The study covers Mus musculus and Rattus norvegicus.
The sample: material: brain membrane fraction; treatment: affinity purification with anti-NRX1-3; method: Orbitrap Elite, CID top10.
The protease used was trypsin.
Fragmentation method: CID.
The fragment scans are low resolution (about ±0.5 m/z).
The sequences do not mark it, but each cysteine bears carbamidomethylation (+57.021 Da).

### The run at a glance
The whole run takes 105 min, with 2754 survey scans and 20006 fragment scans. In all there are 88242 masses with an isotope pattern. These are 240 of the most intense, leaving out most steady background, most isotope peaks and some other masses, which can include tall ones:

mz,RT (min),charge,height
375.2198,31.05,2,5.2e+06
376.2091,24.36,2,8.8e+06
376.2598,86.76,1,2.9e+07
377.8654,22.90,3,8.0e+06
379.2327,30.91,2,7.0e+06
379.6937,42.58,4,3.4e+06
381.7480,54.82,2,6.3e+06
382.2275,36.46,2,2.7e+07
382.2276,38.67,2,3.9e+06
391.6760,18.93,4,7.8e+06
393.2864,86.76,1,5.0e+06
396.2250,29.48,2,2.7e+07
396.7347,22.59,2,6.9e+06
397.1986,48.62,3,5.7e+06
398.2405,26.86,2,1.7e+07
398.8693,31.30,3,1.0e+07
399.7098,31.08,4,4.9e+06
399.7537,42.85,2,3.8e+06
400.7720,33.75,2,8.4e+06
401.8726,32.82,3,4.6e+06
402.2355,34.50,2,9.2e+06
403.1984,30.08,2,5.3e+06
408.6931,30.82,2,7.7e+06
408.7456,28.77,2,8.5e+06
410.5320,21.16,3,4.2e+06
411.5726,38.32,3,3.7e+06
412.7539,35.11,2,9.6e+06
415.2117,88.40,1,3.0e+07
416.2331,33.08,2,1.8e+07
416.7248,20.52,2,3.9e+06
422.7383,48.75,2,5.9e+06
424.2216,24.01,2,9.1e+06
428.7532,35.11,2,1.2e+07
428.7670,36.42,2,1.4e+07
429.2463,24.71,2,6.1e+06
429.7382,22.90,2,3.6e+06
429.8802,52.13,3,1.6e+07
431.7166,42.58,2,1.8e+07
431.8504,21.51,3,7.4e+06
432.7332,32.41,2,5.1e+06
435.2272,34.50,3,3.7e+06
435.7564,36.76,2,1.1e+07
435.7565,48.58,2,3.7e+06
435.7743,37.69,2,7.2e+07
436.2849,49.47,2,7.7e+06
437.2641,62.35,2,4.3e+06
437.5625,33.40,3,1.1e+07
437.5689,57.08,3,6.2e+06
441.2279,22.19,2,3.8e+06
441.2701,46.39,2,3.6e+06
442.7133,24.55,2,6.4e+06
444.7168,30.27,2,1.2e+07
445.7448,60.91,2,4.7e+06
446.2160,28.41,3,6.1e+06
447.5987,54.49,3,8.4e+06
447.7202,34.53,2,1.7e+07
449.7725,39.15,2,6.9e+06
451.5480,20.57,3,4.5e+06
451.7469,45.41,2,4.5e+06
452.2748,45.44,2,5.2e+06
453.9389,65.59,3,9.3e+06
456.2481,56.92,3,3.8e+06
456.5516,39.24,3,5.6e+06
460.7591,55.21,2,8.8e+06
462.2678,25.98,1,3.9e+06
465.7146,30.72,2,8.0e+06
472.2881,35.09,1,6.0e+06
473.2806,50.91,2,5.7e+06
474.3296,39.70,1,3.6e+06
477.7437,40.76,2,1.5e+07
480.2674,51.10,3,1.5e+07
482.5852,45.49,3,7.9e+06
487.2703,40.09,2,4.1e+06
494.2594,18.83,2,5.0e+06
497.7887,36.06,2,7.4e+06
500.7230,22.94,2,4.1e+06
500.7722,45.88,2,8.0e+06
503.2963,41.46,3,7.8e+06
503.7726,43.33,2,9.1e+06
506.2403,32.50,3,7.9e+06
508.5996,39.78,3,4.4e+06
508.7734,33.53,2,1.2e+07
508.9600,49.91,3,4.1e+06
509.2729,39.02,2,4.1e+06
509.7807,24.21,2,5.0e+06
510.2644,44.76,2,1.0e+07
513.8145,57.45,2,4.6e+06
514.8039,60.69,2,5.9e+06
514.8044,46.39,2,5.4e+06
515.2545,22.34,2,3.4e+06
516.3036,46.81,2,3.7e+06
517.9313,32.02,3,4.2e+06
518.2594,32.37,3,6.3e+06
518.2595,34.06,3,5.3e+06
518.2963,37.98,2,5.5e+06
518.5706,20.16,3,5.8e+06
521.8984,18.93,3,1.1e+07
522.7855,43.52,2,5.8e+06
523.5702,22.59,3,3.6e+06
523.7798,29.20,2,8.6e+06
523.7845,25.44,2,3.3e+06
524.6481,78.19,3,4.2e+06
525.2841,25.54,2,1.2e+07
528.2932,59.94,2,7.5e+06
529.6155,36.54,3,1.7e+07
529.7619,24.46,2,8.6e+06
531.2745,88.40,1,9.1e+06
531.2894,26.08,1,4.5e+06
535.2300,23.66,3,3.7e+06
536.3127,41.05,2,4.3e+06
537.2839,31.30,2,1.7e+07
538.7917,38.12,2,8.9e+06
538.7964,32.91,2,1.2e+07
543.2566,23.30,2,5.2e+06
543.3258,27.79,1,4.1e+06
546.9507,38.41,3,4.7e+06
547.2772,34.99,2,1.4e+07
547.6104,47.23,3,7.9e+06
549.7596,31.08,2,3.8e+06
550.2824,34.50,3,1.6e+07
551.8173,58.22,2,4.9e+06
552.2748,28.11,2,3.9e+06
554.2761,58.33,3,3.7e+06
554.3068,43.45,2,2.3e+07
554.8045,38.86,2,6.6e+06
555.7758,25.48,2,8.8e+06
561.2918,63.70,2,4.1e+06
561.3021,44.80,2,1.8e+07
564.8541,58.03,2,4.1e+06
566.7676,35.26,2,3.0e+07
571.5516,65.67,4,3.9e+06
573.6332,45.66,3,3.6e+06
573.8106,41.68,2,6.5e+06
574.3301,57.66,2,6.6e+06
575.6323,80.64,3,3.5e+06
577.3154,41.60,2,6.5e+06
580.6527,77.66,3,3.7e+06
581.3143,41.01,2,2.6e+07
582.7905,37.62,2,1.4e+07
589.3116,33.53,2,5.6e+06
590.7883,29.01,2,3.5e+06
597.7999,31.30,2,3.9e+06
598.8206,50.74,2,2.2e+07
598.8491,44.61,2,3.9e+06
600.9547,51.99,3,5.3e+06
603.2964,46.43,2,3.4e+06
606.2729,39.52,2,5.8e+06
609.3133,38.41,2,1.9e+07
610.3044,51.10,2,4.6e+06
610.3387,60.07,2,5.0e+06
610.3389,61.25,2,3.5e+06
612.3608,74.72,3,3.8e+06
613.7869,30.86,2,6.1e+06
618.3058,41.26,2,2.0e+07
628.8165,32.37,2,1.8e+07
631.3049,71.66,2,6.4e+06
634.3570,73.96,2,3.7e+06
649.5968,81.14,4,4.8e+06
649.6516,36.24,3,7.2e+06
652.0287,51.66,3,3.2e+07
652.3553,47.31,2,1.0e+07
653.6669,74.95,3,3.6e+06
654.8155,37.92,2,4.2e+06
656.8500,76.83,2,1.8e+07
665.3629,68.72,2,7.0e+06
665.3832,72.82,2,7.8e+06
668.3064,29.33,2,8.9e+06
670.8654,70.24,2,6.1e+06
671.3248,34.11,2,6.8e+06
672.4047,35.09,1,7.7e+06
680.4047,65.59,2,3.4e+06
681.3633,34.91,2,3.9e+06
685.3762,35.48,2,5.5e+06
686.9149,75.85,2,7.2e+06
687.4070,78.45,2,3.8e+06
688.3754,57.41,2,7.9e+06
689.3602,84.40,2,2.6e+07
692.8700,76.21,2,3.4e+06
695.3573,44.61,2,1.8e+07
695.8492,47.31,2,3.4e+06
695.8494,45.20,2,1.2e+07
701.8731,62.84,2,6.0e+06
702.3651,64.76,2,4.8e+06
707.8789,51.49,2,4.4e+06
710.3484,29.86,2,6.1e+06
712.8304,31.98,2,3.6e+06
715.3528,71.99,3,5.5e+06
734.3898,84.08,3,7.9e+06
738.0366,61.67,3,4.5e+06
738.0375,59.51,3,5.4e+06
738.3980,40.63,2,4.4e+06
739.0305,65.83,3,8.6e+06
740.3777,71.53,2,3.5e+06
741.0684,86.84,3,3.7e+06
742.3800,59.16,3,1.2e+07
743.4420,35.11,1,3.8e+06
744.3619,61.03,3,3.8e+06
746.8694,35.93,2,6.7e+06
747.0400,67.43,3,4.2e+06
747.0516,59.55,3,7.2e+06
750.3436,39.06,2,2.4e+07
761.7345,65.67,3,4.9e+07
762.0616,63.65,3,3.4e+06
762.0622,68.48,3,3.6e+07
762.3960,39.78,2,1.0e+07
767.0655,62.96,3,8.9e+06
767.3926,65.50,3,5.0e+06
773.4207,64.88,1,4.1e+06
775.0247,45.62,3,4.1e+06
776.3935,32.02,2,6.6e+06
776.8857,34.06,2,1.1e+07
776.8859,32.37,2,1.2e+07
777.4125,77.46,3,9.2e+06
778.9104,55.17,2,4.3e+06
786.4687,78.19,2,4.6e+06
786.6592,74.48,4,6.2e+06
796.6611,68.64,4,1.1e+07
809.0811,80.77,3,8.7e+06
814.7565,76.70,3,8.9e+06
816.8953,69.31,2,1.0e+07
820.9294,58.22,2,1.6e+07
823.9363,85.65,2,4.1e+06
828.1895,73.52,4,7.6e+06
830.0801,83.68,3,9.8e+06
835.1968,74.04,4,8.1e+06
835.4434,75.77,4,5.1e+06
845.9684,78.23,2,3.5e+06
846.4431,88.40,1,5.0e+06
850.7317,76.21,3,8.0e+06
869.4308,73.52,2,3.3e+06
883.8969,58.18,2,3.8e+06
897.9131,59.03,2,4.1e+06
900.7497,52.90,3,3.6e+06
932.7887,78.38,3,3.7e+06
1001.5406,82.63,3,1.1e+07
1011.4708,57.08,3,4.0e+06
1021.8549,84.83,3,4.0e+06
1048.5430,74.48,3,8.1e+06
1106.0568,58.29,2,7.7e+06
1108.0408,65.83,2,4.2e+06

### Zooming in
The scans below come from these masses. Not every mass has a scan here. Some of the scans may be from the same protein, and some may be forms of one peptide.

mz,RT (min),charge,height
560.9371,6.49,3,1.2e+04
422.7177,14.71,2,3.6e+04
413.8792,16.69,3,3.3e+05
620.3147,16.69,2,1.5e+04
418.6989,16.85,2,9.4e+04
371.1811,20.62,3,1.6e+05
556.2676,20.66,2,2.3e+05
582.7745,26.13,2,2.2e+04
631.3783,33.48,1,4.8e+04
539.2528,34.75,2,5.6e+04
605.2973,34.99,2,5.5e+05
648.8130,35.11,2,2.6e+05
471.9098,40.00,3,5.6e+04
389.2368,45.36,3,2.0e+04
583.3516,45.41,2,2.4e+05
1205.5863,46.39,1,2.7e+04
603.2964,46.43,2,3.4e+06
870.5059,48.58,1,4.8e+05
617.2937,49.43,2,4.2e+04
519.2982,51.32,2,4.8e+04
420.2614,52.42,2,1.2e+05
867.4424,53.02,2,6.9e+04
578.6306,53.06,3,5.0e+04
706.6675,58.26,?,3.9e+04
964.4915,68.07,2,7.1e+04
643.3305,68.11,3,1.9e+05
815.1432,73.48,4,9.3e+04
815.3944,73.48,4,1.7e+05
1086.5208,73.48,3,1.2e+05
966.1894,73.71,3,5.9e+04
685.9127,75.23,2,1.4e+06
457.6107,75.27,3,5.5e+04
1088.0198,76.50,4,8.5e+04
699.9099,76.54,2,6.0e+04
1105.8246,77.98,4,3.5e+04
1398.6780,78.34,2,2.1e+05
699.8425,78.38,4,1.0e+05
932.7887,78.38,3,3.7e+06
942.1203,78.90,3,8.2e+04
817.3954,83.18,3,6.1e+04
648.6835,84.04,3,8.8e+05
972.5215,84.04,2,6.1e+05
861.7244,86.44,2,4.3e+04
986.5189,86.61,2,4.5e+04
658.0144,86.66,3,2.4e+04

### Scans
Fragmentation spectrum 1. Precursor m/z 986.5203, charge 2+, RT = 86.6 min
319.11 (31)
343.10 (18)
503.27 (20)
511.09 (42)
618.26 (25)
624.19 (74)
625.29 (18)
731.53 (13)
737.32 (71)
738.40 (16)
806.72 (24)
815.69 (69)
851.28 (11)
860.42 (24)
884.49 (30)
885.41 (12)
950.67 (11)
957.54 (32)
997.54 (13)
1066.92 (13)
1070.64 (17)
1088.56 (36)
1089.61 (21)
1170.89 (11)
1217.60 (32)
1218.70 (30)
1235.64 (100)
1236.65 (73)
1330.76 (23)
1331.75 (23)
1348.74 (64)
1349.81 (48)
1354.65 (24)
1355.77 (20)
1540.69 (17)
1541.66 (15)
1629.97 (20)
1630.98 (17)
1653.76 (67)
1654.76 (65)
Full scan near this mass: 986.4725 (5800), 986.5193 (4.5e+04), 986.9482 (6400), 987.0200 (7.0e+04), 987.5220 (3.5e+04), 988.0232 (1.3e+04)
Best candidate: (+27.99)-ENAPAIIFIDEIDAIATK
Confidence in the match: 0.90
Alternative assignments: none found
Annotation: 319.11 [y3]; 343.10 [b3]; 503.27 [y5]; 511.09 [b5]; 618.26 [y6]; 624.19 [b6]; 625.29 [b6 13C]; 731.53 [y7 or y13²⁺]; 737.32 [b7]; 738.40 [b7 13C]; 815.69 [y15²⁺]; 851.28 [y16²⁺]; 860.42 [y8]; 884.49 [b8]; 885.41 [b8 13C]; 997.54 [b9]; 1088.56 [y10]; 1089.61 [y10 13C]; 1235.64 [y11]; 1236.65 [y11 13C]; 1330.76 [y12-H2O]; 1331.75 [y12-NH3]; 1348.74 [y12]; 1349.81 [y12 13C]; 1354.65 [b12]; 1355.77 [b12 13C]; 1540.69 [b14]; 1541.66 [b14 13C]; 1629.97 [y15]; 1630.98 [y15 13C]; 1653.76 [b15]; 1654.76 [b15 13C]

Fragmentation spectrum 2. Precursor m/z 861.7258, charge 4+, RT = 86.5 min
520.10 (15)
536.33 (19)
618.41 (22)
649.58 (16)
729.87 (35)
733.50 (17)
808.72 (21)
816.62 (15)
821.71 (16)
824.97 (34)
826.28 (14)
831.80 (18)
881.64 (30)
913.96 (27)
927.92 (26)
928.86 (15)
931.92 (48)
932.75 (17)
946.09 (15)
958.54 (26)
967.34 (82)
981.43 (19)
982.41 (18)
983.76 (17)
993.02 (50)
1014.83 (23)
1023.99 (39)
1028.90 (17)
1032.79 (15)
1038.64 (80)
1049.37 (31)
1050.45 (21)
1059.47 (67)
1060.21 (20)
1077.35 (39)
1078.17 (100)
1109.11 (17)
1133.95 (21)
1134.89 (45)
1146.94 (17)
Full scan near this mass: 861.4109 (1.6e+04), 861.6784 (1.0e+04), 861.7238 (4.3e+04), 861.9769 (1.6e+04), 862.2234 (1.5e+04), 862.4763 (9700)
Best candidate: IQITVGETMLMGLASATGVYLAALPTPGGIQIAGK as its M+1 isotope
Confidence in the match: 0.60
Alternative assignments: other, 0.40
Annotation: 913.96 [y19²⁺]; 993.02 [y21²⁺]; 1028.90 [y22²⁺]; 1038.64 [y11]; 1146.94 [b23²⁺]

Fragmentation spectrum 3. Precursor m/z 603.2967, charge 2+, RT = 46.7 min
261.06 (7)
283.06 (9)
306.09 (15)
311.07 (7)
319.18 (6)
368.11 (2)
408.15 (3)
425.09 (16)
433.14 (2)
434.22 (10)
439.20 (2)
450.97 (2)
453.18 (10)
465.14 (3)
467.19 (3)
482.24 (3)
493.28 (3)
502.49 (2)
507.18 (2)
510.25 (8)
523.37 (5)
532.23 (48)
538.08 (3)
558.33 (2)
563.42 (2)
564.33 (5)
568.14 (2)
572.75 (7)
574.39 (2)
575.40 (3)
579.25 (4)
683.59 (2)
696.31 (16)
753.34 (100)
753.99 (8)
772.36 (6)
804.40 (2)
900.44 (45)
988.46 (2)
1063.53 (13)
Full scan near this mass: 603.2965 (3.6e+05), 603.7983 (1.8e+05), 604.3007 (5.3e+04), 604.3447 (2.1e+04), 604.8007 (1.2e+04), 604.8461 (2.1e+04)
Best candidate: AAYFGVYDTAK
Confidence in the match: 0.99
Alternative assignments: none found
Annotation: 306.09 [b3]; 319.18 [y3]; 425.09 [a4]; 434.22 [y4]; 453.18 [b4]; 482.24 [a5]; 510.25 [b5]; 523.37 [y9-H2O²⁺]; 532.23 [y9²⁺]; 579.25 [y5-H2O]; 696.31 [y6]; 753.34 [y7]; 772.36 [b7]; 900.44 [y8]; 988.46 [b9]; 1063.53 [y9]

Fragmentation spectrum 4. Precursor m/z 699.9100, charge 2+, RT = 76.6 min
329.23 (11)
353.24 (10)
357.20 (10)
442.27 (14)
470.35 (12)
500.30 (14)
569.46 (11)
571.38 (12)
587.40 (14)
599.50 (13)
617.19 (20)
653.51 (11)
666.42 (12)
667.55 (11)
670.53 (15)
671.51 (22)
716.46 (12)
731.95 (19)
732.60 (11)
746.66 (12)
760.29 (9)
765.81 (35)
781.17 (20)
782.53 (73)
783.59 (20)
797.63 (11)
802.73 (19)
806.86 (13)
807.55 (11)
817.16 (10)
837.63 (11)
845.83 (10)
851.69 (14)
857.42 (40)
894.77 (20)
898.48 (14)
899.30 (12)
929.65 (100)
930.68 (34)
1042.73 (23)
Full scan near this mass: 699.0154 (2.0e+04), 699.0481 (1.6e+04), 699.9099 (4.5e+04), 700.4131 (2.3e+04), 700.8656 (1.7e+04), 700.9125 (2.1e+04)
Best candidate: AS(+27.99)GLLFVPNILAR
Confidence in the match: 0.20
Alternative assignments: (+27.99)-ASGLLFVPNILAR, 0.15; other, 0.65
Annotation for the leading candidate: 329.23 [a4]; 357.20 [b4]; 442.27 [a5]; 470.35 [b5]; 666.42 [y6-NH3]; 716.46 [b7]; 782.53 [y7]; 783.59 [y7 13C]; 929.65 [y8]; 930.68 [y8 13C]; 1042.73 [y9]

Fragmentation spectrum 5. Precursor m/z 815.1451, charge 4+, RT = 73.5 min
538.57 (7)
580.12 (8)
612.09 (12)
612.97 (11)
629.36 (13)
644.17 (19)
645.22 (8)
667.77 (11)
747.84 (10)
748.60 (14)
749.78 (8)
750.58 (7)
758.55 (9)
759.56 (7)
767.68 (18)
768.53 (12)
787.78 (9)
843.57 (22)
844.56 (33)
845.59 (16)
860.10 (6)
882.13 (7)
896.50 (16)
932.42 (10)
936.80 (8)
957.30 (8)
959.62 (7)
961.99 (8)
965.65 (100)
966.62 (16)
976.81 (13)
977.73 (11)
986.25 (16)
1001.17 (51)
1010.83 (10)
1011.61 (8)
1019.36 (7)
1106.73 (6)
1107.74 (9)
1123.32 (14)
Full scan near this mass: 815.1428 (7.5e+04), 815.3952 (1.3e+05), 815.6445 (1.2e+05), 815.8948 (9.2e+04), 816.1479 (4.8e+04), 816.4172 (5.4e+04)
Best candidate: AMDDTFYLSNVAPQVPHLNQNAWNNLER
Confidence in the match: 0.90
Alternative assignments: none found
Annotation: 644.17 [y16³⁺]; 844.56 [b7 or y14-NH3²⁺]; 860.10 [y22³⁺]; 957.30 [b8]; 965.65 [y16²⁺]; 1001.17 [y17²⁺]; 1019.36 [y26³⁺]; 1107.74 [y19²⁺]

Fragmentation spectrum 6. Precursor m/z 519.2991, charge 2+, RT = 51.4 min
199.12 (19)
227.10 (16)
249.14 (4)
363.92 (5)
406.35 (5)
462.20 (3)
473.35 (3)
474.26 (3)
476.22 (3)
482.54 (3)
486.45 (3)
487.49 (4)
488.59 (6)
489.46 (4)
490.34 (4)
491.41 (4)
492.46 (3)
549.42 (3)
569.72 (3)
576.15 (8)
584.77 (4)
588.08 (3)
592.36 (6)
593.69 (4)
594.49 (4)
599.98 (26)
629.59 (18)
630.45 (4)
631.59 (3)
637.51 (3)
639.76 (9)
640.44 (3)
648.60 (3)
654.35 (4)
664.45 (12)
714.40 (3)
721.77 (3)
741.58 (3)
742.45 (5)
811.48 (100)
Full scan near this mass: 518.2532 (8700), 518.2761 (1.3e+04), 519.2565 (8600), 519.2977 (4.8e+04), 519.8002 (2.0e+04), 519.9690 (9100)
Best candidate: LIFS(+27.99)TITSK
Confidence in the match: 0.20
Alternative assignments: LIFSTITS(+27.99)K, 0.05; other, 0.75
Annotation for the leading candidate: 199.12 [a2]; 227.10 [b2]; 549.42 [y5]; 664.45 [y6]; 811.48 [y7]

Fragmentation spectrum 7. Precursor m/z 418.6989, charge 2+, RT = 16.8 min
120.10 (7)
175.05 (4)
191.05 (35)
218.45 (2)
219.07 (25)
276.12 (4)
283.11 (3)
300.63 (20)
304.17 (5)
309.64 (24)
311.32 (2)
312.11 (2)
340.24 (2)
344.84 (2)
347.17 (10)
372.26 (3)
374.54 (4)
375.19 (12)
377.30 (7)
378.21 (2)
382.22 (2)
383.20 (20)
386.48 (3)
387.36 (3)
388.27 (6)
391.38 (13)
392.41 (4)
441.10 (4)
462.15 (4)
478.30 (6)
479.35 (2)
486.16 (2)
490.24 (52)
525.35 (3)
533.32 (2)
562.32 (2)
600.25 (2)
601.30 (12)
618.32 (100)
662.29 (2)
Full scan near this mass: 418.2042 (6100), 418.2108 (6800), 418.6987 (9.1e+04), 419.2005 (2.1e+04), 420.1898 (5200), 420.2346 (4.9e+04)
Best candidate: AFQDAER
Confidence in the match: 0.99
Alternative assignments: none found
Annotation: 120.10 [immonium F]; 175.05 [y1]; 191.05 [a2]; 219.07 [b2]; 300.63 [y5-H2O²⁺]; 304.17 [y2]; 309.64 [y5²⁺]; 347.17 [b3]; 375.19 [y3]; 383.20 [y6²⁺]; 462.15 [b4]; 490.24 [y4]; 533.32 [b5]; 600.25 [y5-H2O]; 601.30 [y5-NH3]; 618.32 [y5]; 662.29 [b6]

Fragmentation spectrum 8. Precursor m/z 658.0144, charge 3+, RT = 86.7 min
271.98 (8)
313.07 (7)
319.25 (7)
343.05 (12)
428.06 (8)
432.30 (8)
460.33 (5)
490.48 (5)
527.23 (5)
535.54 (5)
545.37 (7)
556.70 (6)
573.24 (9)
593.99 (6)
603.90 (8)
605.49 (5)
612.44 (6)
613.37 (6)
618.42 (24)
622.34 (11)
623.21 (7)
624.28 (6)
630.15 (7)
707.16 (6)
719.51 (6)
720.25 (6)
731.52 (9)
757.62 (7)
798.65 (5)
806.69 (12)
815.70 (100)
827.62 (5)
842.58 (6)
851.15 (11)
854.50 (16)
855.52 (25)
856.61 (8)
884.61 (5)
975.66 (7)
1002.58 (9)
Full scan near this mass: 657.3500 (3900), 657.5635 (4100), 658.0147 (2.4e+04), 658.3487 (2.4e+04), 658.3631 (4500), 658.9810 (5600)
The same neutral mass as scan 1, in a different charge state and at about the same time. Recurring here: scan 1's b3, b8, y3, y6, y15²⁺ and y16²⁺.
Best candidate: (+27.99)-ENAPAIIFIDEIDAIATK
Confidence in the match: 0.85
Alternative assignments: other, 0.15
Annotation: 319.25 [y3]; 343.05 [b3]; 432.30 [y4]; 612.44 [b11-H2O²⁺]; 618.42 [y6]; 719.51 [b7-H2O]; 731.52 [y7]; 806.69 [y15-H2O²⁺]; 815.70 [y15²⁺]; 827.62 [b15²⁺]; 851.15 [y16²⁺]; 884.61 [b8]; 975.66 [y9]

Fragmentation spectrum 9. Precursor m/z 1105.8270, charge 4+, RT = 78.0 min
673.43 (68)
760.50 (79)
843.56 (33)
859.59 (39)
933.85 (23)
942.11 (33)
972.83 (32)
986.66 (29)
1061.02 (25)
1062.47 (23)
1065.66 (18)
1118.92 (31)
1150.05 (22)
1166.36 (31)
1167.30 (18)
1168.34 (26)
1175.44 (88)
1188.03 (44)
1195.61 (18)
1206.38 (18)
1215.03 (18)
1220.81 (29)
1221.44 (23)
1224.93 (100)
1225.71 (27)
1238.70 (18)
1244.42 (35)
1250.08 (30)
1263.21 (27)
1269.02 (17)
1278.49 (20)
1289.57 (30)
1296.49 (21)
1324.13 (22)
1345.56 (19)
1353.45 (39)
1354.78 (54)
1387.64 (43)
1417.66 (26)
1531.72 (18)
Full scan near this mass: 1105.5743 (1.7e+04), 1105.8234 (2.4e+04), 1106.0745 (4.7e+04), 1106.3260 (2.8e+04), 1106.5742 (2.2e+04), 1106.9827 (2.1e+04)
Best candidate: ELQLANSHFIEEQQAQQQLIVEQQDEQLELVSGSIGVLK as its M+1 isotope
Confidence in the match: 0.50
Alternative assignments: ELQLAN(+0.98)SHFIEEQQAQQQLIVEQQDEQLELVSGSIGVLK, 0.10; ELQLANSHFIEEQQAQQ(+0.98)QLIVEQQDEQLELVSGSIGVLK, 0.05; ELQLANSHFIEEQQAQQQ(+0.98)LIVEQQDEQLELVSGSIGVLK, 0.05; other, 0.30
Annotation for the leading candidate: 673.43 [y7]; 760.50 [y8]; 859.59 [y9]; 933.85 [b16²⁺]; 972.83 [y10]; 986.66 [y18²⁺]; 1062.47 [b18²⁺]; 1118.92 [b19²⁺]; 1166.36 [b20-H2O²⁺]; 1175.44 [b20²⁺]; 1224.93 [b21²⁺]; 1289.57 [b22²⁺]; 1353.45 [b23²⁺]; 1417.66 [b24²⁺]

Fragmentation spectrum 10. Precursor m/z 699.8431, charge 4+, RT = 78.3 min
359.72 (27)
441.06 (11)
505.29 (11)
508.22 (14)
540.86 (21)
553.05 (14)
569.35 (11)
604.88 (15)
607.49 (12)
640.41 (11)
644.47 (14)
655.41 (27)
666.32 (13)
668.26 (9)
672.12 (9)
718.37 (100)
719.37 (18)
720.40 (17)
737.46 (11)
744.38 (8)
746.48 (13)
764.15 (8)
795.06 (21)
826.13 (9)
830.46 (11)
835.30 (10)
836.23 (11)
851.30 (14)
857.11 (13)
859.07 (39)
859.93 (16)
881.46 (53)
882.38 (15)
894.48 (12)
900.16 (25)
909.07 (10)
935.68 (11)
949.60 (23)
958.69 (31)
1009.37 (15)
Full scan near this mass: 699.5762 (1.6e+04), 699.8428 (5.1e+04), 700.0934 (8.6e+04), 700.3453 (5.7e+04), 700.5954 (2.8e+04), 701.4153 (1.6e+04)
Best candidate: YFAGNLASGGAAGATSLCFVYPLDFAR
Confidence in the match: 0.99
Alternative assignments: none found
Annotation: 359.72 [y6²⁺]; 508.22 [y4]; 569.35 [b13²⁺]; 604.88 [b14²⁺]; 644.47 [y10²⁺]; 655.41 [b15²⁺]; 666.32 [b6]; 718.37 [y6]; 737.46 [b7]; 744.38 [y12²⁺]; 746.48 [b17-H2O²⁺]; 795.06 [y13²⁺]; 830.46 [y14²⁺]; 835.30 [b18²⁺]; 859.07 [y15²⁺]; 881.46 [y7]; 882.38 [y7 13C]; 894.48 [y16²⁺]; 909.07 [b19²⁺]; 949.60 [b20-H2O²⁺ or y18-H2O²⁺]; 958.69 [y18²⁺ or b20²⁺]; 1009.37 [b11]

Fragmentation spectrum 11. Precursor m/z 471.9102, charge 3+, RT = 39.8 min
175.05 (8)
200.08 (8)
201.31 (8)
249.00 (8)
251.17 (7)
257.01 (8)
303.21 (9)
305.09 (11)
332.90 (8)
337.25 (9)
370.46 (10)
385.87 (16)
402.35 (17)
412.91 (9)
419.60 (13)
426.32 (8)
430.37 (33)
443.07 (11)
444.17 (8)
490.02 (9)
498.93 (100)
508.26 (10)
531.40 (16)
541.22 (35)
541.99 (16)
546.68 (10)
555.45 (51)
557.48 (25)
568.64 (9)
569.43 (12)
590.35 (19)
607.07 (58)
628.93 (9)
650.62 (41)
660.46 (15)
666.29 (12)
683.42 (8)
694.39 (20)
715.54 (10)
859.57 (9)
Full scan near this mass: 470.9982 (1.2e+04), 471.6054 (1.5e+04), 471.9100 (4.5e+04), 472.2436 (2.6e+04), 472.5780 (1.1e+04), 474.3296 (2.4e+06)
Best candidate: (+27.99)-EFLHAQEEVKR
Confidence in the match: 0.85
Alternative assignments: other, 0.15
Annotation: 175.05 [y1]; 303.21 [y2]; 305.09 [b2]; 385.87 [y6-H2O²⁺]; 402.35 [y3]; 430.37 [y7²⁺]; 498.93 [y8²⁺]; 531.40 [y4]; 555.45 [y9²⁺]; 628.93 [y10²⁺]; 660.46 [y5]; 859.57 [y7]

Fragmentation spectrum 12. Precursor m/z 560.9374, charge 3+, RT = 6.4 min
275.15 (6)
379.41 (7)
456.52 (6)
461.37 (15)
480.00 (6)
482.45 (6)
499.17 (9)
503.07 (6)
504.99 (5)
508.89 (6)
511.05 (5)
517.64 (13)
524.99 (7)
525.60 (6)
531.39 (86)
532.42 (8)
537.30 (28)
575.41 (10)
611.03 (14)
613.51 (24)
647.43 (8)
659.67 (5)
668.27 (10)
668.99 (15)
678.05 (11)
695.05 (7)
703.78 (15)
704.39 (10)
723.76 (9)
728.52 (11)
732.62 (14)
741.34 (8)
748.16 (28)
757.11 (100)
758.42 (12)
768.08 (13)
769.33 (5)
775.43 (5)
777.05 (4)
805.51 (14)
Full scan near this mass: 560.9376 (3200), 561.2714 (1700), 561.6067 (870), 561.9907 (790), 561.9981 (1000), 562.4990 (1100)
Best candidate: none found

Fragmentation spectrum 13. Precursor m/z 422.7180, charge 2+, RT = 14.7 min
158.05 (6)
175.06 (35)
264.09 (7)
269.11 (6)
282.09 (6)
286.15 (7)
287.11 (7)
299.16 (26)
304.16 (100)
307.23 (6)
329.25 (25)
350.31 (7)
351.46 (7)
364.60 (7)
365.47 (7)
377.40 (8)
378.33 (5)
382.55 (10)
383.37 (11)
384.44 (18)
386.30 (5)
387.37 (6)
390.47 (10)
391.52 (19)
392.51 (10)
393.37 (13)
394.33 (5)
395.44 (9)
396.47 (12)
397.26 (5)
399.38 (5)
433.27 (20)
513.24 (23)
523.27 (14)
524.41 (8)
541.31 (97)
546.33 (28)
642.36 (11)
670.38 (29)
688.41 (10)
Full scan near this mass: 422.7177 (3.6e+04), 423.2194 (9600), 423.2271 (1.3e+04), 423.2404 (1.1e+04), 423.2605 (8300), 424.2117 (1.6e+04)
Best candidate: ERPSAER
Confidence in the match: 0.35
Alternative assignments: RTPGEER, 0.05; other, 0.60
Annotation for the leading candidate: 158.05 [y1-NH3]; 175.06 [y1]; 269.11 [b2-NH3]; 304.16 [y2]; 383.37 [b3]; 523.27 [b5-H2O]; 541.31 [b5]; 642.36 [a6]; 670.38 [b6]

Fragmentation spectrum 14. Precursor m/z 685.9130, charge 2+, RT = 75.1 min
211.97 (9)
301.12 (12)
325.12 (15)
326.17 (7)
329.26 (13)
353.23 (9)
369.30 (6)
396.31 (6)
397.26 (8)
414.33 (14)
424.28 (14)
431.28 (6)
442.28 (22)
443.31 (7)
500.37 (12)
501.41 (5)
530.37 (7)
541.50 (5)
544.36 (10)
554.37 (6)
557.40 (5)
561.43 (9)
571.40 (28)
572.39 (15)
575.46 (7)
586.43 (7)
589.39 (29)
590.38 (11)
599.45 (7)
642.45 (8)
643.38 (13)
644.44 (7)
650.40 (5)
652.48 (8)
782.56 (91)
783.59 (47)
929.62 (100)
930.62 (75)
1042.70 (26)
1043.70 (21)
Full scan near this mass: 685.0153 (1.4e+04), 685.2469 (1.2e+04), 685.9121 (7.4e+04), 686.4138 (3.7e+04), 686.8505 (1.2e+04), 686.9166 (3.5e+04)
Best candidate: ASGLLFVPNILAR
Confidence in the match: 0.90
Alternative assignments: none found
Annotation: 329.26 [b4]; 414.33 [a5]; 424.28 [b5-H2O]; 442.28 [b5]; 443.31 [b5 13C]; 561.43 [a6]; 571.40 [b6-H2O]; 586.43 [y5]; 589.39 [b6]; 590.38 [b6 13C]; 650.40 [y12²⁺]; 782.56 [y7]; 783.59 [y7 13C]; 929.62 [y8]; 930.62 [y8 13C]; 1042.70 [y9]; 1043.70 [y9 13C]

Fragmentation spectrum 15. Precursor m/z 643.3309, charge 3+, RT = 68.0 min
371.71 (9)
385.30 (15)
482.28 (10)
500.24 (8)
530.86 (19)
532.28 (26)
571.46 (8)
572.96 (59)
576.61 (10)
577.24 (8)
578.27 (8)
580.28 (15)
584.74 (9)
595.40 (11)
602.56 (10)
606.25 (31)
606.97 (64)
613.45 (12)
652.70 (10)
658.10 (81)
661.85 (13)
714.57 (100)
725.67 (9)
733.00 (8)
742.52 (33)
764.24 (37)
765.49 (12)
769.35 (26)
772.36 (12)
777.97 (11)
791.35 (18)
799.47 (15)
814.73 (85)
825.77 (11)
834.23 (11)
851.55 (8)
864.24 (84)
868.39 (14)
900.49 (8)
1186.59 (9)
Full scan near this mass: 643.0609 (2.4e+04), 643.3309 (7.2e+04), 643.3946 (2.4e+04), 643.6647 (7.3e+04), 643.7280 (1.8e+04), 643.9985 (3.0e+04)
Best candidate: TYQNVYVCTGPLFLPR
Confidence in the match: 0.99
Alternative assignments: none found
Annotation: 371.71 [y6²⁺]; 385.30 [y3]; 530.86 [y9²⁺]; 532.28 [y4]; 571.46 [y10-H2O²⁺]; 580.28 [y10²⁺]; 584.74 [b10-H2O²⁺]; 606.25 [b5]; 661.85 [y11²⁺]; 742.52 [y6]; 769.35 [b6]; 772.36 [b13²⁺]; 799.47 [y7]; 851.55 [b7-NH3]; 868.39 [b7]; 900.49 [y8]; 1186.59 [b10]

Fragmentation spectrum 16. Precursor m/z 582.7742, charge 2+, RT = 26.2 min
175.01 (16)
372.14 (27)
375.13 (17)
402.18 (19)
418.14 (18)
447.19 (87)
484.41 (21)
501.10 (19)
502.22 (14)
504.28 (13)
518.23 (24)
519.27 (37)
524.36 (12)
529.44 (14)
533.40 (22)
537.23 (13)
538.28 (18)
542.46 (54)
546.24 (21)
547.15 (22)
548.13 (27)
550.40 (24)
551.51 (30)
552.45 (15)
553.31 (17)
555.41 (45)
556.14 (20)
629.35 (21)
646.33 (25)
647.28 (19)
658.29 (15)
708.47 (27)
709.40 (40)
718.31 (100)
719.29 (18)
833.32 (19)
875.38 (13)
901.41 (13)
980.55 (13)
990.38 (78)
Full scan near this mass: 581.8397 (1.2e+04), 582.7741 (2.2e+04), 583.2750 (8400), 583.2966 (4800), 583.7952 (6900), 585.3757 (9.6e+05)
Best candidate: (+27.99)-RFDAQTGADR
Confidence in the match: 0.85
Alternative assignments: other, 0.15
Annotation: 175.01 [y1]; 418.14 [y4]; 447.19 [b3]; 501.10 [b4-NH3]; 518.23 [b4]; 519.27 [y5]; 646.33 [b5]; 647.28 [y6]; 718.31 [y7]; 719.29 [y7 13C]; 833.32 [y8]; 875.38 [b8]; 980.55 [y9]; 990.38 [b9]

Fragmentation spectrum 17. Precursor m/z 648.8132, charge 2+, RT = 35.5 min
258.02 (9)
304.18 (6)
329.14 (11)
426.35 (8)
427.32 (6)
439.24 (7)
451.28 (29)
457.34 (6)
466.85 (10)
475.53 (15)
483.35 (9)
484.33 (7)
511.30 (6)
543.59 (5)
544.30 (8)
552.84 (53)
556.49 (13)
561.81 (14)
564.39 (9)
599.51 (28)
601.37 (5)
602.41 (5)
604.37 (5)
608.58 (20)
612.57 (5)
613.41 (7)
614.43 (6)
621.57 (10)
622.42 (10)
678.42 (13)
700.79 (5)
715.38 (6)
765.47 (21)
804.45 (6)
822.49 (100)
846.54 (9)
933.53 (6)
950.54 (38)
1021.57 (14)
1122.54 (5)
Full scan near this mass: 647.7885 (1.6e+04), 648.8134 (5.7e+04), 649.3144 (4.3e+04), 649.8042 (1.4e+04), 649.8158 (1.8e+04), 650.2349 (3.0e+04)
Best candidate: SSTAQGSNIFER
Confidence in the match: 0.99
Alternative assignments: none found
Annotation: 304.18 [y2]; 329.14 [b4-H2O]; 451.28 [y3]; 457.34 [b5-H2O]; 466.85 [y8-H2O²⁺]; 511.30 [y9²⁺]; 552.84 [y10-H2O²⁺]; 561.81 [y10²⁺]; 564.39 [y4]; 601.37 [b7-H2O]; 678.42 [y5]; 715.38 [b8-H2O]; 765.47 [y6]; 804.45 [y7-H2O]; 822.49 [y7]; 846.54 [b9]; 933.53 [y8-NH3]; 950.54 [y8]; 1021.57 [y9]

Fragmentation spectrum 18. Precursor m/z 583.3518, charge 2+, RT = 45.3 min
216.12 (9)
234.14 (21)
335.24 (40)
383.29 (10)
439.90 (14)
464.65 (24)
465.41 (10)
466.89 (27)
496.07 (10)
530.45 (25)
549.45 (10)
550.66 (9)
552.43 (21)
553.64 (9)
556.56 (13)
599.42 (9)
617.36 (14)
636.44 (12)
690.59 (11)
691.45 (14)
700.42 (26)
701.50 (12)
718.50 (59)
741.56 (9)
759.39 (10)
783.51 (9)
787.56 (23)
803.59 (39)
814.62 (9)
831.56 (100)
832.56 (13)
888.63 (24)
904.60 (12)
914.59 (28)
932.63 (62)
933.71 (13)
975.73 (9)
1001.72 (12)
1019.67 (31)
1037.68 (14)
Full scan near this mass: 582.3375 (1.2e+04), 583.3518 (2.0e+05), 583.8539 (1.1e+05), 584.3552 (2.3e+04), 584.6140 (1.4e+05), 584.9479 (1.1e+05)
Best candidate: RLIFSTITSK
Confidence in the match: 0.99
Alternative assignments: none found
Annotation: 234.14 [y2]; 335.24 [y3]; 383.29 [b3]; 466.89 [b8²⁺]; 530.45 [b4]; 549.45 [y5]; 599.42 [b5-H2O]; 617.36 [b5]; 636.44 [y6]; 700.42 [b6-H2O]; 718.50 [b6]; 783.51 [y7]; 803.59 [a7]; 814.62 [b7-NH3]; 831.56 [b7]; 832.56 [b7 13C]; 904.60 [a8]; 914.59 [b8-H2O]; 932.63 [b8]; 933.71 [b8 13C]; 1001.72 [b9-H2O]; 1019.67 [b9]

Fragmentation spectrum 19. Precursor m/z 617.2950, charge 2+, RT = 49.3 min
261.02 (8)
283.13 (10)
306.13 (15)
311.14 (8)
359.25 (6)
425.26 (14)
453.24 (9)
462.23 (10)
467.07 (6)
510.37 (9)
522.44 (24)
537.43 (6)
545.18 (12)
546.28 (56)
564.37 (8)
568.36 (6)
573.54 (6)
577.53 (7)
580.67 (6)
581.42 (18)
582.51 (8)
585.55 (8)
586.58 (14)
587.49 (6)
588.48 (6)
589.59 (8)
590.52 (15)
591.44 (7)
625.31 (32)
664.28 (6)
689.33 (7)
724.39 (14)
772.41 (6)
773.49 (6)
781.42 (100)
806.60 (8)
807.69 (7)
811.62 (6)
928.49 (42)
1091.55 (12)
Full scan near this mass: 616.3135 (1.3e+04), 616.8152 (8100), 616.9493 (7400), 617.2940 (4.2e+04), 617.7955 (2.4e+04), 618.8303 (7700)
Against scan 3, the neutral mass is about 28.00 Da heavier. Shared peaks include that scan's b3, b4, b5 and b7. Shifted by that mass: that scan's y4 to 462.23, y6 to 724.39, y7 to 781.42, y8 to 928.49, y9 to 1091.55.
Best candidate: AAYFGVYDT(+27.99)AK
Confidence in the match: 0.85
Alternative assignments: other, 0.15
Annotation: 306.13 [b3]; 425.26 [a4]; 453.24 [b4]; 462.23 [y4]; 510.37 [b5]; 537.43 [y9-H2O²⁺]; 546.28 [y9²⁺]; 625.31 [y5]; 724.39 [y6]; 772.41 [b7]; 781.42 [y7]; 928.49 [y8]; 1091.55 [y9]

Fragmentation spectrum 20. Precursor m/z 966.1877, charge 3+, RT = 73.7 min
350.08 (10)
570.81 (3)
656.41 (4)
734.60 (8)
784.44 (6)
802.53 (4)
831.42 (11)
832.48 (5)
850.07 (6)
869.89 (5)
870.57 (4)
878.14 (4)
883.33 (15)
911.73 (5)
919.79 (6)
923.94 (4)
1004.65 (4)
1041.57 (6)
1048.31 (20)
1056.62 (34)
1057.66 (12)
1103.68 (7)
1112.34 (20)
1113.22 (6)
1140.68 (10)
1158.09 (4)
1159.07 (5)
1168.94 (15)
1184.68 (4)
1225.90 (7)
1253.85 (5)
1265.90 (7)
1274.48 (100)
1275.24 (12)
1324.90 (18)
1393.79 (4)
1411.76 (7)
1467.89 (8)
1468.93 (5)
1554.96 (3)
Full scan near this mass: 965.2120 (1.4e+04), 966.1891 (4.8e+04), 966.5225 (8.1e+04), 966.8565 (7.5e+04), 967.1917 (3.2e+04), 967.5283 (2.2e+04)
Best candidate: (-17.03)-QHTPNLQSVAVLASPWKPQPAGAFQLK
Confidence in the match: 0.99
Alternative assignments: none found
Annotation: 350.08 [b3]; 656.41 [b6-H2O]; 734.60 [y7 or y13²⁺]; 784.44 [b7-H2O]; 802.53 [b7]; 831.42 [y8]; 832.48 [y8 13C]; 850.07 [y24³⁺]; 869.89 [y16²⁺]; 919.79 [y17²⁺]; 1004.65 [y19²⁺]; 1041.57 [b10-H2O]; 1048.31 [y20²⁺]; 1056.62 [y10]; 1057.66 [y10 13C]; 1112.34 [y21²⁺]; 1140.68 [b11-H2O]; 1168.94 [y22²⁺]; 1184.68 [y11]; 1225.90 [y23²⁺]; 1274.48 [y24²⁺]; 1324.90 [y25²⁺]; 1411.76 [b14-H2O]; 1467.89 [y13]; 1468.93 [y13 13C]; 1554.96 [y14]

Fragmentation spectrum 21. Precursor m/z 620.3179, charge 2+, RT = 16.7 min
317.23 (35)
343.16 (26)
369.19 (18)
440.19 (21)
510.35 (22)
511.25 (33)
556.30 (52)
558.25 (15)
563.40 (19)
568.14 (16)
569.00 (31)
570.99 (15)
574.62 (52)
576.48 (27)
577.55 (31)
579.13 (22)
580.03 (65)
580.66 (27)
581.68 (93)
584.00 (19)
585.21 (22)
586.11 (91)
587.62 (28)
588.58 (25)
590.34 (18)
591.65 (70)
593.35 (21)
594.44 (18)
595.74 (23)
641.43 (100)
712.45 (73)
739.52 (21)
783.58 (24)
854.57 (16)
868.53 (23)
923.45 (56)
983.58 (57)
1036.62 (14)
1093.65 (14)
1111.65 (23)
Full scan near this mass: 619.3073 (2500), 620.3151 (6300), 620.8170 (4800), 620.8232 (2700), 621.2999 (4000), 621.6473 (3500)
Best candidate: KKDEGSYDLGK
Confidence in the match: 0.99
Alternative assignments: none found
Annotation: 317.23 [y3]; 556.30 [y10²⁺]; 558.25 [b5]; 739.52 [y7]; 868.53 [y8]; 923.45 [b8]; 983.58 [y9]; 1036.62 [b9]; 1093.65 [b10]; 1111.65 [y10]

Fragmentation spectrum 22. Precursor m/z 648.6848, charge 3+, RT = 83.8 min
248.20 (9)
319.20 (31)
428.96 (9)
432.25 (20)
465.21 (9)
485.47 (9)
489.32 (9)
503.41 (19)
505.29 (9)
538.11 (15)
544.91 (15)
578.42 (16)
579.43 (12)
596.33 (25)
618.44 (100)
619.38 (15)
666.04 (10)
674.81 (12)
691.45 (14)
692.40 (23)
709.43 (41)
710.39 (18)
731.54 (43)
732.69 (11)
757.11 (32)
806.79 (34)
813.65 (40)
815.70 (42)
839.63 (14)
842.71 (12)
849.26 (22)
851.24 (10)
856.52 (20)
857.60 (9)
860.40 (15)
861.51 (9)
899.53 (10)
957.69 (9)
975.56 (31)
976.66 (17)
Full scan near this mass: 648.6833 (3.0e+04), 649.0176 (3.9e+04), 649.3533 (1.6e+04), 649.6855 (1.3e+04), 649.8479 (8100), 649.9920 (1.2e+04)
Relative to scan 8, this peptide measures about 27.99 Da lighter. Shared peaks include scan 8's y3, y4, y6, y9, y15²⁺ and y16²⁺. Moved by the same mass, divided by the ion's charge: that scan's b8 to 856.52, b15²⁺ to 813.65.
Best candidate: ENAPAIIFIDEIDAIATK
Confidence in the match: 0.99
Alternative assignments: none found
Annotation: 248.20 [y2]; 319.20 [y3]; 428.96 [b8²⁺]; 432.25 [y4]; 465.21 [b5-H2O]; 485.47 [b9²⁺]; 503.41 [y5]; 544.91 [y10²⁺]; 578.42 [b6-H2O]; 596.33 [b6]; 618.44 [y6]; 619.38 [y6 13C]; 666.04 [y12-H2O²⁺]; 674.81 [y12²⁺]; 691.45 [b7-H2O]; 692.40 [b7-NH3]; 709.43 [b7]; 710.39 [b7 13C]; 731.54 [y7 or y13²⁺]; 757.11 [b14²⁺]; 813.65 [b15²⁺]; 815.70 [y15²⁺]; 849.26 [b16²⁺]; 851.24 [y16²⁺]; 856.52 [b8]; 857.60 [b8 13C]; 860.40 [y8]; 861.51 [y8 13C]; 975.56 [y9]; 976.66 [y9 13C]

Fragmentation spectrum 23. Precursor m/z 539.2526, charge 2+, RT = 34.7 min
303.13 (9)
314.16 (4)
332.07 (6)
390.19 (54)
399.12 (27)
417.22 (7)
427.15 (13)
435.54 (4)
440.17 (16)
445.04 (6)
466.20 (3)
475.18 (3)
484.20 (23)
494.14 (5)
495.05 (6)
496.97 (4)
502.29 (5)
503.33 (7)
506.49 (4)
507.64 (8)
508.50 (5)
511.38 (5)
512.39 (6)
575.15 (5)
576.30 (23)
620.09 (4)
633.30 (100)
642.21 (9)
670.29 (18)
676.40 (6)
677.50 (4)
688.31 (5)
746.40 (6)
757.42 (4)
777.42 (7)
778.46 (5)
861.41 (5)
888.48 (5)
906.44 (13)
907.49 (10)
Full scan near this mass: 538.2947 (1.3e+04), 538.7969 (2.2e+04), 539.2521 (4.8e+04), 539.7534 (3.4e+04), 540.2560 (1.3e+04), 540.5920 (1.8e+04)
Best candidate: ESDIGWSGAR
Confidence in the match: 0.99
Alternative assignments: none found
Annotation: 303.13 [y3]; 314.16 [b3-H2O]; 332.07 [b3]; 390.19 [y4]; 417.22 [a4]; 427.15 [b4-H2O]; 445.04 [b4]; 484.20 [b5-H2O]; 502.29 [b5]; 576.30 [y5]; 633.30 [y6]; 670.29 [b6-H2O]; 688.31 [b6]; 746.40 [y7]; 757.42 [b7-H2O]; 861.41 [y8]

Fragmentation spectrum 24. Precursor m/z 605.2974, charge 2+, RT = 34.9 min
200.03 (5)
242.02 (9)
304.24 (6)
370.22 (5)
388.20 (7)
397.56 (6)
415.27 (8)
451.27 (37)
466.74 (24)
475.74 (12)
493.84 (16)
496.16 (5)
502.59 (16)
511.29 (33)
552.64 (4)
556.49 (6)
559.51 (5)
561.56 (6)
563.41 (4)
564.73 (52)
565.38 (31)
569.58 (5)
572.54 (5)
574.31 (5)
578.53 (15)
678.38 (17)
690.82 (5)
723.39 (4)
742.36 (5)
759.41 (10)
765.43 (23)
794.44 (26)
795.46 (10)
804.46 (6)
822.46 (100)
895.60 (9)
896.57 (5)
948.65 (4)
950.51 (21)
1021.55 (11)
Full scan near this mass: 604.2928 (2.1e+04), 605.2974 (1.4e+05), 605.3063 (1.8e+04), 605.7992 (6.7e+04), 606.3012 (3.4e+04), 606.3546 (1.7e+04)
Against scan 17, the neutral mass is about 87.03 Da lighter. Shared peaks include that scan's y2, y3, y5, y6, y7, y8, y9 and y9²⁺. Moved by the same mass: that scan's b9 to 759.41 (b8 here).
Best candidate: STAQGSNIFER
Confidence in the match: 0.99
Alternative assignments: none found
Annotation: 242.02 [b3-H2O]; 304.24 [y2]; 370.22 [b4-H2O]; 388.20 [b4]; 451.27 [y3]; 466.74 [y8-H2O²⁺]; 475.74 [y8²⁺]; 511.29 [y9²⁺]; 678.38 [y5]; 742.36 [b8-NH3]; 759.41 [b8]; 765.43 [y6]; 804.46 [y7-H2O]; 822.46 [y7]; 950.51 [y8]; 1021.55 [y9]

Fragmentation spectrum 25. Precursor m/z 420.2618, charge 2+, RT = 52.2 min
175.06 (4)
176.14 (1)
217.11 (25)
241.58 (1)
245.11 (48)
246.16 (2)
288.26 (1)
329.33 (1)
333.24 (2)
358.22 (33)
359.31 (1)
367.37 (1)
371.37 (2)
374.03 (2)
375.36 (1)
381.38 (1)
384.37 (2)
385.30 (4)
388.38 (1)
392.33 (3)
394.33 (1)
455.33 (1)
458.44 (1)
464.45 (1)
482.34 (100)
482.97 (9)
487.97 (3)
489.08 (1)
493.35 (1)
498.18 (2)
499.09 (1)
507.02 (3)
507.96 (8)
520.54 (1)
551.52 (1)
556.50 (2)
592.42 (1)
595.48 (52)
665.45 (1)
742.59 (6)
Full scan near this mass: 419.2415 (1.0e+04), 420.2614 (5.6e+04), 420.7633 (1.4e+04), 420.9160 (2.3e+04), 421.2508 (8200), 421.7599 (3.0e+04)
Best candidate: PFLPPLR
Confidence in the match: 0.90
Alternative assignments: none found
Annotation: 175.06 [y1]; 217.11 [a2]; 245.11 [b2]; 358.22 [b3]; 359.31 [b3 13C]; 385.30 [y3]; 482.34 [y4]; 595.48 [y5]; 742.59 [y6]

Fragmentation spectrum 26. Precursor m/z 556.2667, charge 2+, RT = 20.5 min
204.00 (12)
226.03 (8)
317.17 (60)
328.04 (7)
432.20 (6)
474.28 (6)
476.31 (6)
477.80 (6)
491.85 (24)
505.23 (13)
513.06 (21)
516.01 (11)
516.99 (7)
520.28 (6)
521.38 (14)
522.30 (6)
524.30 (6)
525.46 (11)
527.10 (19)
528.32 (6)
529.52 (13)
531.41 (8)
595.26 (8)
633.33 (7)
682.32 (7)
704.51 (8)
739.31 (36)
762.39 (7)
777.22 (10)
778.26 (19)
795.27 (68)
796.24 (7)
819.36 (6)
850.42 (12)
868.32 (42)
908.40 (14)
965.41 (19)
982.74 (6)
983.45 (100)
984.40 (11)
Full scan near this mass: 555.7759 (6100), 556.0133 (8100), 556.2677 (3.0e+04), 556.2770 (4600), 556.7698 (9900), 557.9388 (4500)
Compared with scan 21, the neutral mass is about 128.10 Da lighter. The peaks in common include that scan's y3, y7, y8 and y9. Moved by the same mass: that scan's b8 to 795.27 (b7 here), b9 to 908.40 (b8 here), b10 to 965.41 (b9 here).
Best candidate: KDEGSYDLGK
Confidence in the match: 0.99
Alternative assignments: none found
Annotation: 204.00 [y2]; 226.03 [b2-H2O]; 317.17 [y3]; 432.20 [y4]; 595.26 [y5]; 682.32 [y6]; 739.31 [y7]; 777.22 [b7-H2O]; 778.26 [b7-NH3]; 795.27 [b7]; 796.24 [b7 13C]; 850.42 [y8-H2O]; 868.32 [y8]; 908.40 [b8]; 965.41 [b9]; 983.45 [y9]; 984.40 [y9 13C]

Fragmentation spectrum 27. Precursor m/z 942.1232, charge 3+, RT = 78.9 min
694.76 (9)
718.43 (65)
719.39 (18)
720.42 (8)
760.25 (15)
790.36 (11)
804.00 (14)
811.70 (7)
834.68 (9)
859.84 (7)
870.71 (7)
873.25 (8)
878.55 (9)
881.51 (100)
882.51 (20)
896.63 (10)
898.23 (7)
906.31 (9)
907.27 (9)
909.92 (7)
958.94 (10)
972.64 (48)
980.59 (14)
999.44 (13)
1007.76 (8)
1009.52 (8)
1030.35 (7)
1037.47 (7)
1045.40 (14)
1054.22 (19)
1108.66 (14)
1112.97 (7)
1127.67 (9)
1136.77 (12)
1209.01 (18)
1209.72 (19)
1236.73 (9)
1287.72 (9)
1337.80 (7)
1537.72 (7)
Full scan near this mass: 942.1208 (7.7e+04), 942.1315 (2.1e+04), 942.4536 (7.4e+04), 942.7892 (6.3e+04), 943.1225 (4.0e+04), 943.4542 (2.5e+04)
Best candidate: no reliable match

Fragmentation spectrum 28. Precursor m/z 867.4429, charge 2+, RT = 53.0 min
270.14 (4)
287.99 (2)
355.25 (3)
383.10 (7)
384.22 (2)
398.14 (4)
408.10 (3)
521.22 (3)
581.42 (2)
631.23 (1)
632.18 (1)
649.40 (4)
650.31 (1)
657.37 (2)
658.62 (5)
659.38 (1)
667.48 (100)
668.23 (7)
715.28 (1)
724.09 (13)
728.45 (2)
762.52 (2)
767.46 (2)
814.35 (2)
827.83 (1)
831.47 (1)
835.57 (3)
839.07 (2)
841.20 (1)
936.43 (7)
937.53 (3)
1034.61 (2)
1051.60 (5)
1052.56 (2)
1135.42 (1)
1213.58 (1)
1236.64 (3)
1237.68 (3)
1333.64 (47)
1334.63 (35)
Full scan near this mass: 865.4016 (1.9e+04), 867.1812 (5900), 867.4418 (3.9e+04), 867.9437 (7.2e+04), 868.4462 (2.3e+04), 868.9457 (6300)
Best candidate: SISIPGQDSSLQLTCK
Confidence in the match: 0.99
Alternative assignments: none found
Annotation: 270.14 [b3-H2O]; 383.10 [b4-H2O]; 384.22 [b4-H2O 13C]; 408.10 [y3]; 521.22 [y4]; 649.40 [y5]; 650.31 [y5 13C]; 667.48 [y12²⁺]; 724.09 [y13²⁺]; 936.43 [y8]; 937.53 [y8 13C]; 1051.60 [y9]; 1052.56 [y9 13C]; 1213.58 [b12]; 1236.64 [y11]; 1333.64 [y12]; 1334.63 [y12 13C]

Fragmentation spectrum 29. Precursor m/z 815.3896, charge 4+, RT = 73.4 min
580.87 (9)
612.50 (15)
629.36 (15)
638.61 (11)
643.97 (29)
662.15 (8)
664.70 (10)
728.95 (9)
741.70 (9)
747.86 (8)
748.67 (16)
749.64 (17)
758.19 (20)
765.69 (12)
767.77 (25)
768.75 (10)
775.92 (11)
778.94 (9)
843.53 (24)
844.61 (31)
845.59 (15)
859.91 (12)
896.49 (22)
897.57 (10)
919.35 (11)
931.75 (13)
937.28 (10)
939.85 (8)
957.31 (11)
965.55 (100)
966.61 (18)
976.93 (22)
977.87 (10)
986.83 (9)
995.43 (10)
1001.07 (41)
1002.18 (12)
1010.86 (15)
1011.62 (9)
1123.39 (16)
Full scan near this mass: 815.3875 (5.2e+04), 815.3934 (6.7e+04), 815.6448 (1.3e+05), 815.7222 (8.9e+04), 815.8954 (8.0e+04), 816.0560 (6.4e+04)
Best candidate: no reliable match

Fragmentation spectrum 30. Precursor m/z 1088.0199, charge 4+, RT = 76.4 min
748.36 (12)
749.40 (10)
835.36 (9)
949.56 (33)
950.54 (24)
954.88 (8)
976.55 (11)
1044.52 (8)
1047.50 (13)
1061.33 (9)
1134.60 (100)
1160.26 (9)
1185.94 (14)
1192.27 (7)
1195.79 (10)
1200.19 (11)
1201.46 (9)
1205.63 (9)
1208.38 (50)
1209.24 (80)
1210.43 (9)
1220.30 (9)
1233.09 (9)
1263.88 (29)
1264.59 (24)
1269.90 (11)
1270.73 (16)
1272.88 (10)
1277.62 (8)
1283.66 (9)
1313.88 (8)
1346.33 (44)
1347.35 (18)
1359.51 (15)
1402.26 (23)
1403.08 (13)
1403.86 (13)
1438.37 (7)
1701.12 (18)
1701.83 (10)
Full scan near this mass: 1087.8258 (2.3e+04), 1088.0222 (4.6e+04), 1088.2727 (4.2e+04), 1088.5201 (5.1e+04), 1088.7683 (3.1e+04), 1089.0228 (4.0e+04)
Best candidate: HSNALVDVLPPEADSSIMMLTSDQKPDVM(+15.99)YADIGGMDIQK as its M+1 isotope
Confidence in the match: 0.75
Alternative assignments: other, 0.25
Annotation: 748.36 [y7]; 949.56 [b9]; 950.54 [b9 13C]; 976.55 [y9]; 1047.50 [y10]; 1061.33 [b20²⁺]; 1220.30 [b34³⁺]; 1313.88 [y36³⁺]; 1402.26 [y25²⁺]

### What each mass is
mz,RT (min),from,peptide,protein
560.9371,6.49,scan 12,unlabelled,-
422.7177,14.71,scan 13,ERPSAER (only a guess),-
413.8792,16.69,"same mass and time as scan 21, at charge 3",KKDEGSYDLGK,Sdc4
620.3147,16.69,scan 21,KKDEGSYDLGK,Sdc4
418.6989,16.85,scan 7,AFQDAER,RIKEN cDNA D430041D05 gene (A0A2R8VKG2)
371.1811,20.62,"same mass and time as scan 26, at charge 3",KDEGSYDLGK,Sdc4
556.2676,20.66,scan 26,KDEGSYDLGK,Sdc4
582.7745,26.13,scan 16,(+27.99)-RFDAQTGADR,Psmc4
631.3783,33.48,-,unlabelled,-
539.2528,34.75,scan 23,ESDIGWSGAR,Astn2
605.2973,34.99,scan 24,STAQGSNIFER,Sdc4
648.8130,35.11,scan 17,SSTAQGSNIFER,Sdc4
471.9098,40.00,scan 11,(+27.99)-EFLHAQEEVKR,Psmc4
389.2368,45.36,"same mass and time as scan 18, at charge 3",RLIFSTITSK,Psmc4
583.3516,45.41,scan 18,RLIFSTITSK,Psmc4
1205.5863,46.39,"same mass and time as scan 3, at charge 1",AAYFGVYDTAK,Slc25a4
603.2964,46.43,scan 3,AAYFGVYDTAK,Slc25a4
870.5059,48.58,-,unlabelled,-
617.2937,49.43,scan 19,AAYFGVYDT(+27.99)AK,Slc25a4
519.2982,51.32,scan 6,LIFS(+27.99)TITSK (only a guess),"Psmc4, if the peptide is right"
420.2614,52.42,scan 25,PFLPPLR,-
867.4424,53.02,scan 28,SISIPGQDSSLQLTCK,Eeig1
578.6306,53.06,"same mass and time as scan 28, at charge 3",SISIPGQDSSLQLTCK,Eeig1
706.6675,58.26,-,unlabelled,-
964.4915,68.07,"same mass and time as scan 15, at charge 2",TYQNVYVCTGPLFLPR,Endog
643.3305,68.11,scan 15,TYQNVYVCTGPLFLPR,Endog
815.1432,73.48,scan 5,AMDDTFYLSNVAPQVPHLNQNAWNNLER,Endog
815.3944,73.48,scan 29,unlabelled,-
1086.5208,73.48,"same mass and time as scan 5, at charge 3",AMDDTFYLSNVAPQVPHLNQNAWNNLER,Endog
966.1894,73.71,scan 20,(-17.03)-QHTPNLQSVAVLASPWKPQPAGAFQLK,RIKEN cDNA D430041D05 gene (A0A2R8VKG2)
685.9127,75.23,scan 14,ASGLLFVPNILAR,Endog
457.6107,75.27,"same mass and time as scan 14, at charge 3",ASGLLFVPNILAR,Endog
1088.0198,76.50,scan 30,HSNALVDVLPPEADSSIMMLTSDQKPDVM(+15.99)YADIGGMDIQK as its M+1 isotope (uncertain),"Psmc4, if the peptide is right"
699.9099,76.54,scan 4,AS(+27.99)GLLFVPNILAR (only a guess),"Endog, if the peptide is right"
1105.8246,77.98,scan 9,ELQLANSHFIEEQQAQQQLIVEQQDEQLELVSGSIGVLK as its M+1 isotope (uncertain),"Stx6, if the peptide is right"
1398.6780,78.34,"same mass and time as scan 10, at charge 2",YFAGNLASGGAAGATSLCFVYPLDFAR,Slc25a4 (or a close relative)
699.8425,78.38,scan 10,YFAGNLASGGAAGATSLCFVYPLDFAR,Slc25a4 (or a close relative)
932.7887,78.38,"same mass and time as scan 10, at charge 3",YFAGNLASGGAAGATSLCFVYPLDFAR,Slc25a4 (or a close relative)
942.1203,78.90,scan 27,unlabelled,-
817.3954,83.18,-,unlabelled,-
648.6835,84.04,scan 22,ENAPAIIFIDEIDAIATK,Psmc4
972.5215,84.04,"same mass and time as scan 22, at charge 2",ENAPAIIFIDEIDAIATK,Psmc4
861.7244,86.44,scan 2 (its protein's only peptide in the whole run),IQITVGETMLMGLASATGVYLAALPTPGGIQIAGK as its M+1 isotope (uncertain),"C2cd5, if the peptide is right (rests on one peptide)"
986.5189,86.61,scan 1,(+27.99)-ENAPAIIFIDEIDAIATK,Psmc4
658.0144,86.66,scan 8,(+27.99)-ENAPAIIFIDEIDAIATK,Psmc4

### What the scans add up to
- Scans 1, 8, 11, 16, 18 and 22: 4 peptides of 26S proteasome regulatory subunit 6B (Psmc4, P54775). These scans cover residues 71-81, 256-283 and 342-351 of its 418 residues. Scans 6 and 30 may belong here too.
- Scans 3, 10 and 19: 2 peptides of ADP/ATP translocase 1 (Slc25a4, P48962). These scans cover residues 112-138 and 189-199 of its 298 residues. 1 of the peptides could also come from a close relative.
- Scans 5, 14 and 15: 3 peptides of Endonuclease G, mitochondrial (Endog, O08600). These scans cover residues 151-178, 186-201 and 270-282 of its 294 residues. Scan 4 may belong here too.
- Scans 7 and 20: 2 peptides of RIKEN cDNA D430041D05 gene (D430041D05Rik, A0A2R8VKG2). These scans cover residues 1167-1193 and 1221-1227 of its 2099 residues.
- Scans 17, 21, 24 and 26: 4 peptides of Syndecan-4 (Sdc4, O35988). These scans cover residues 132-143 and 174-184 of its 198 residues.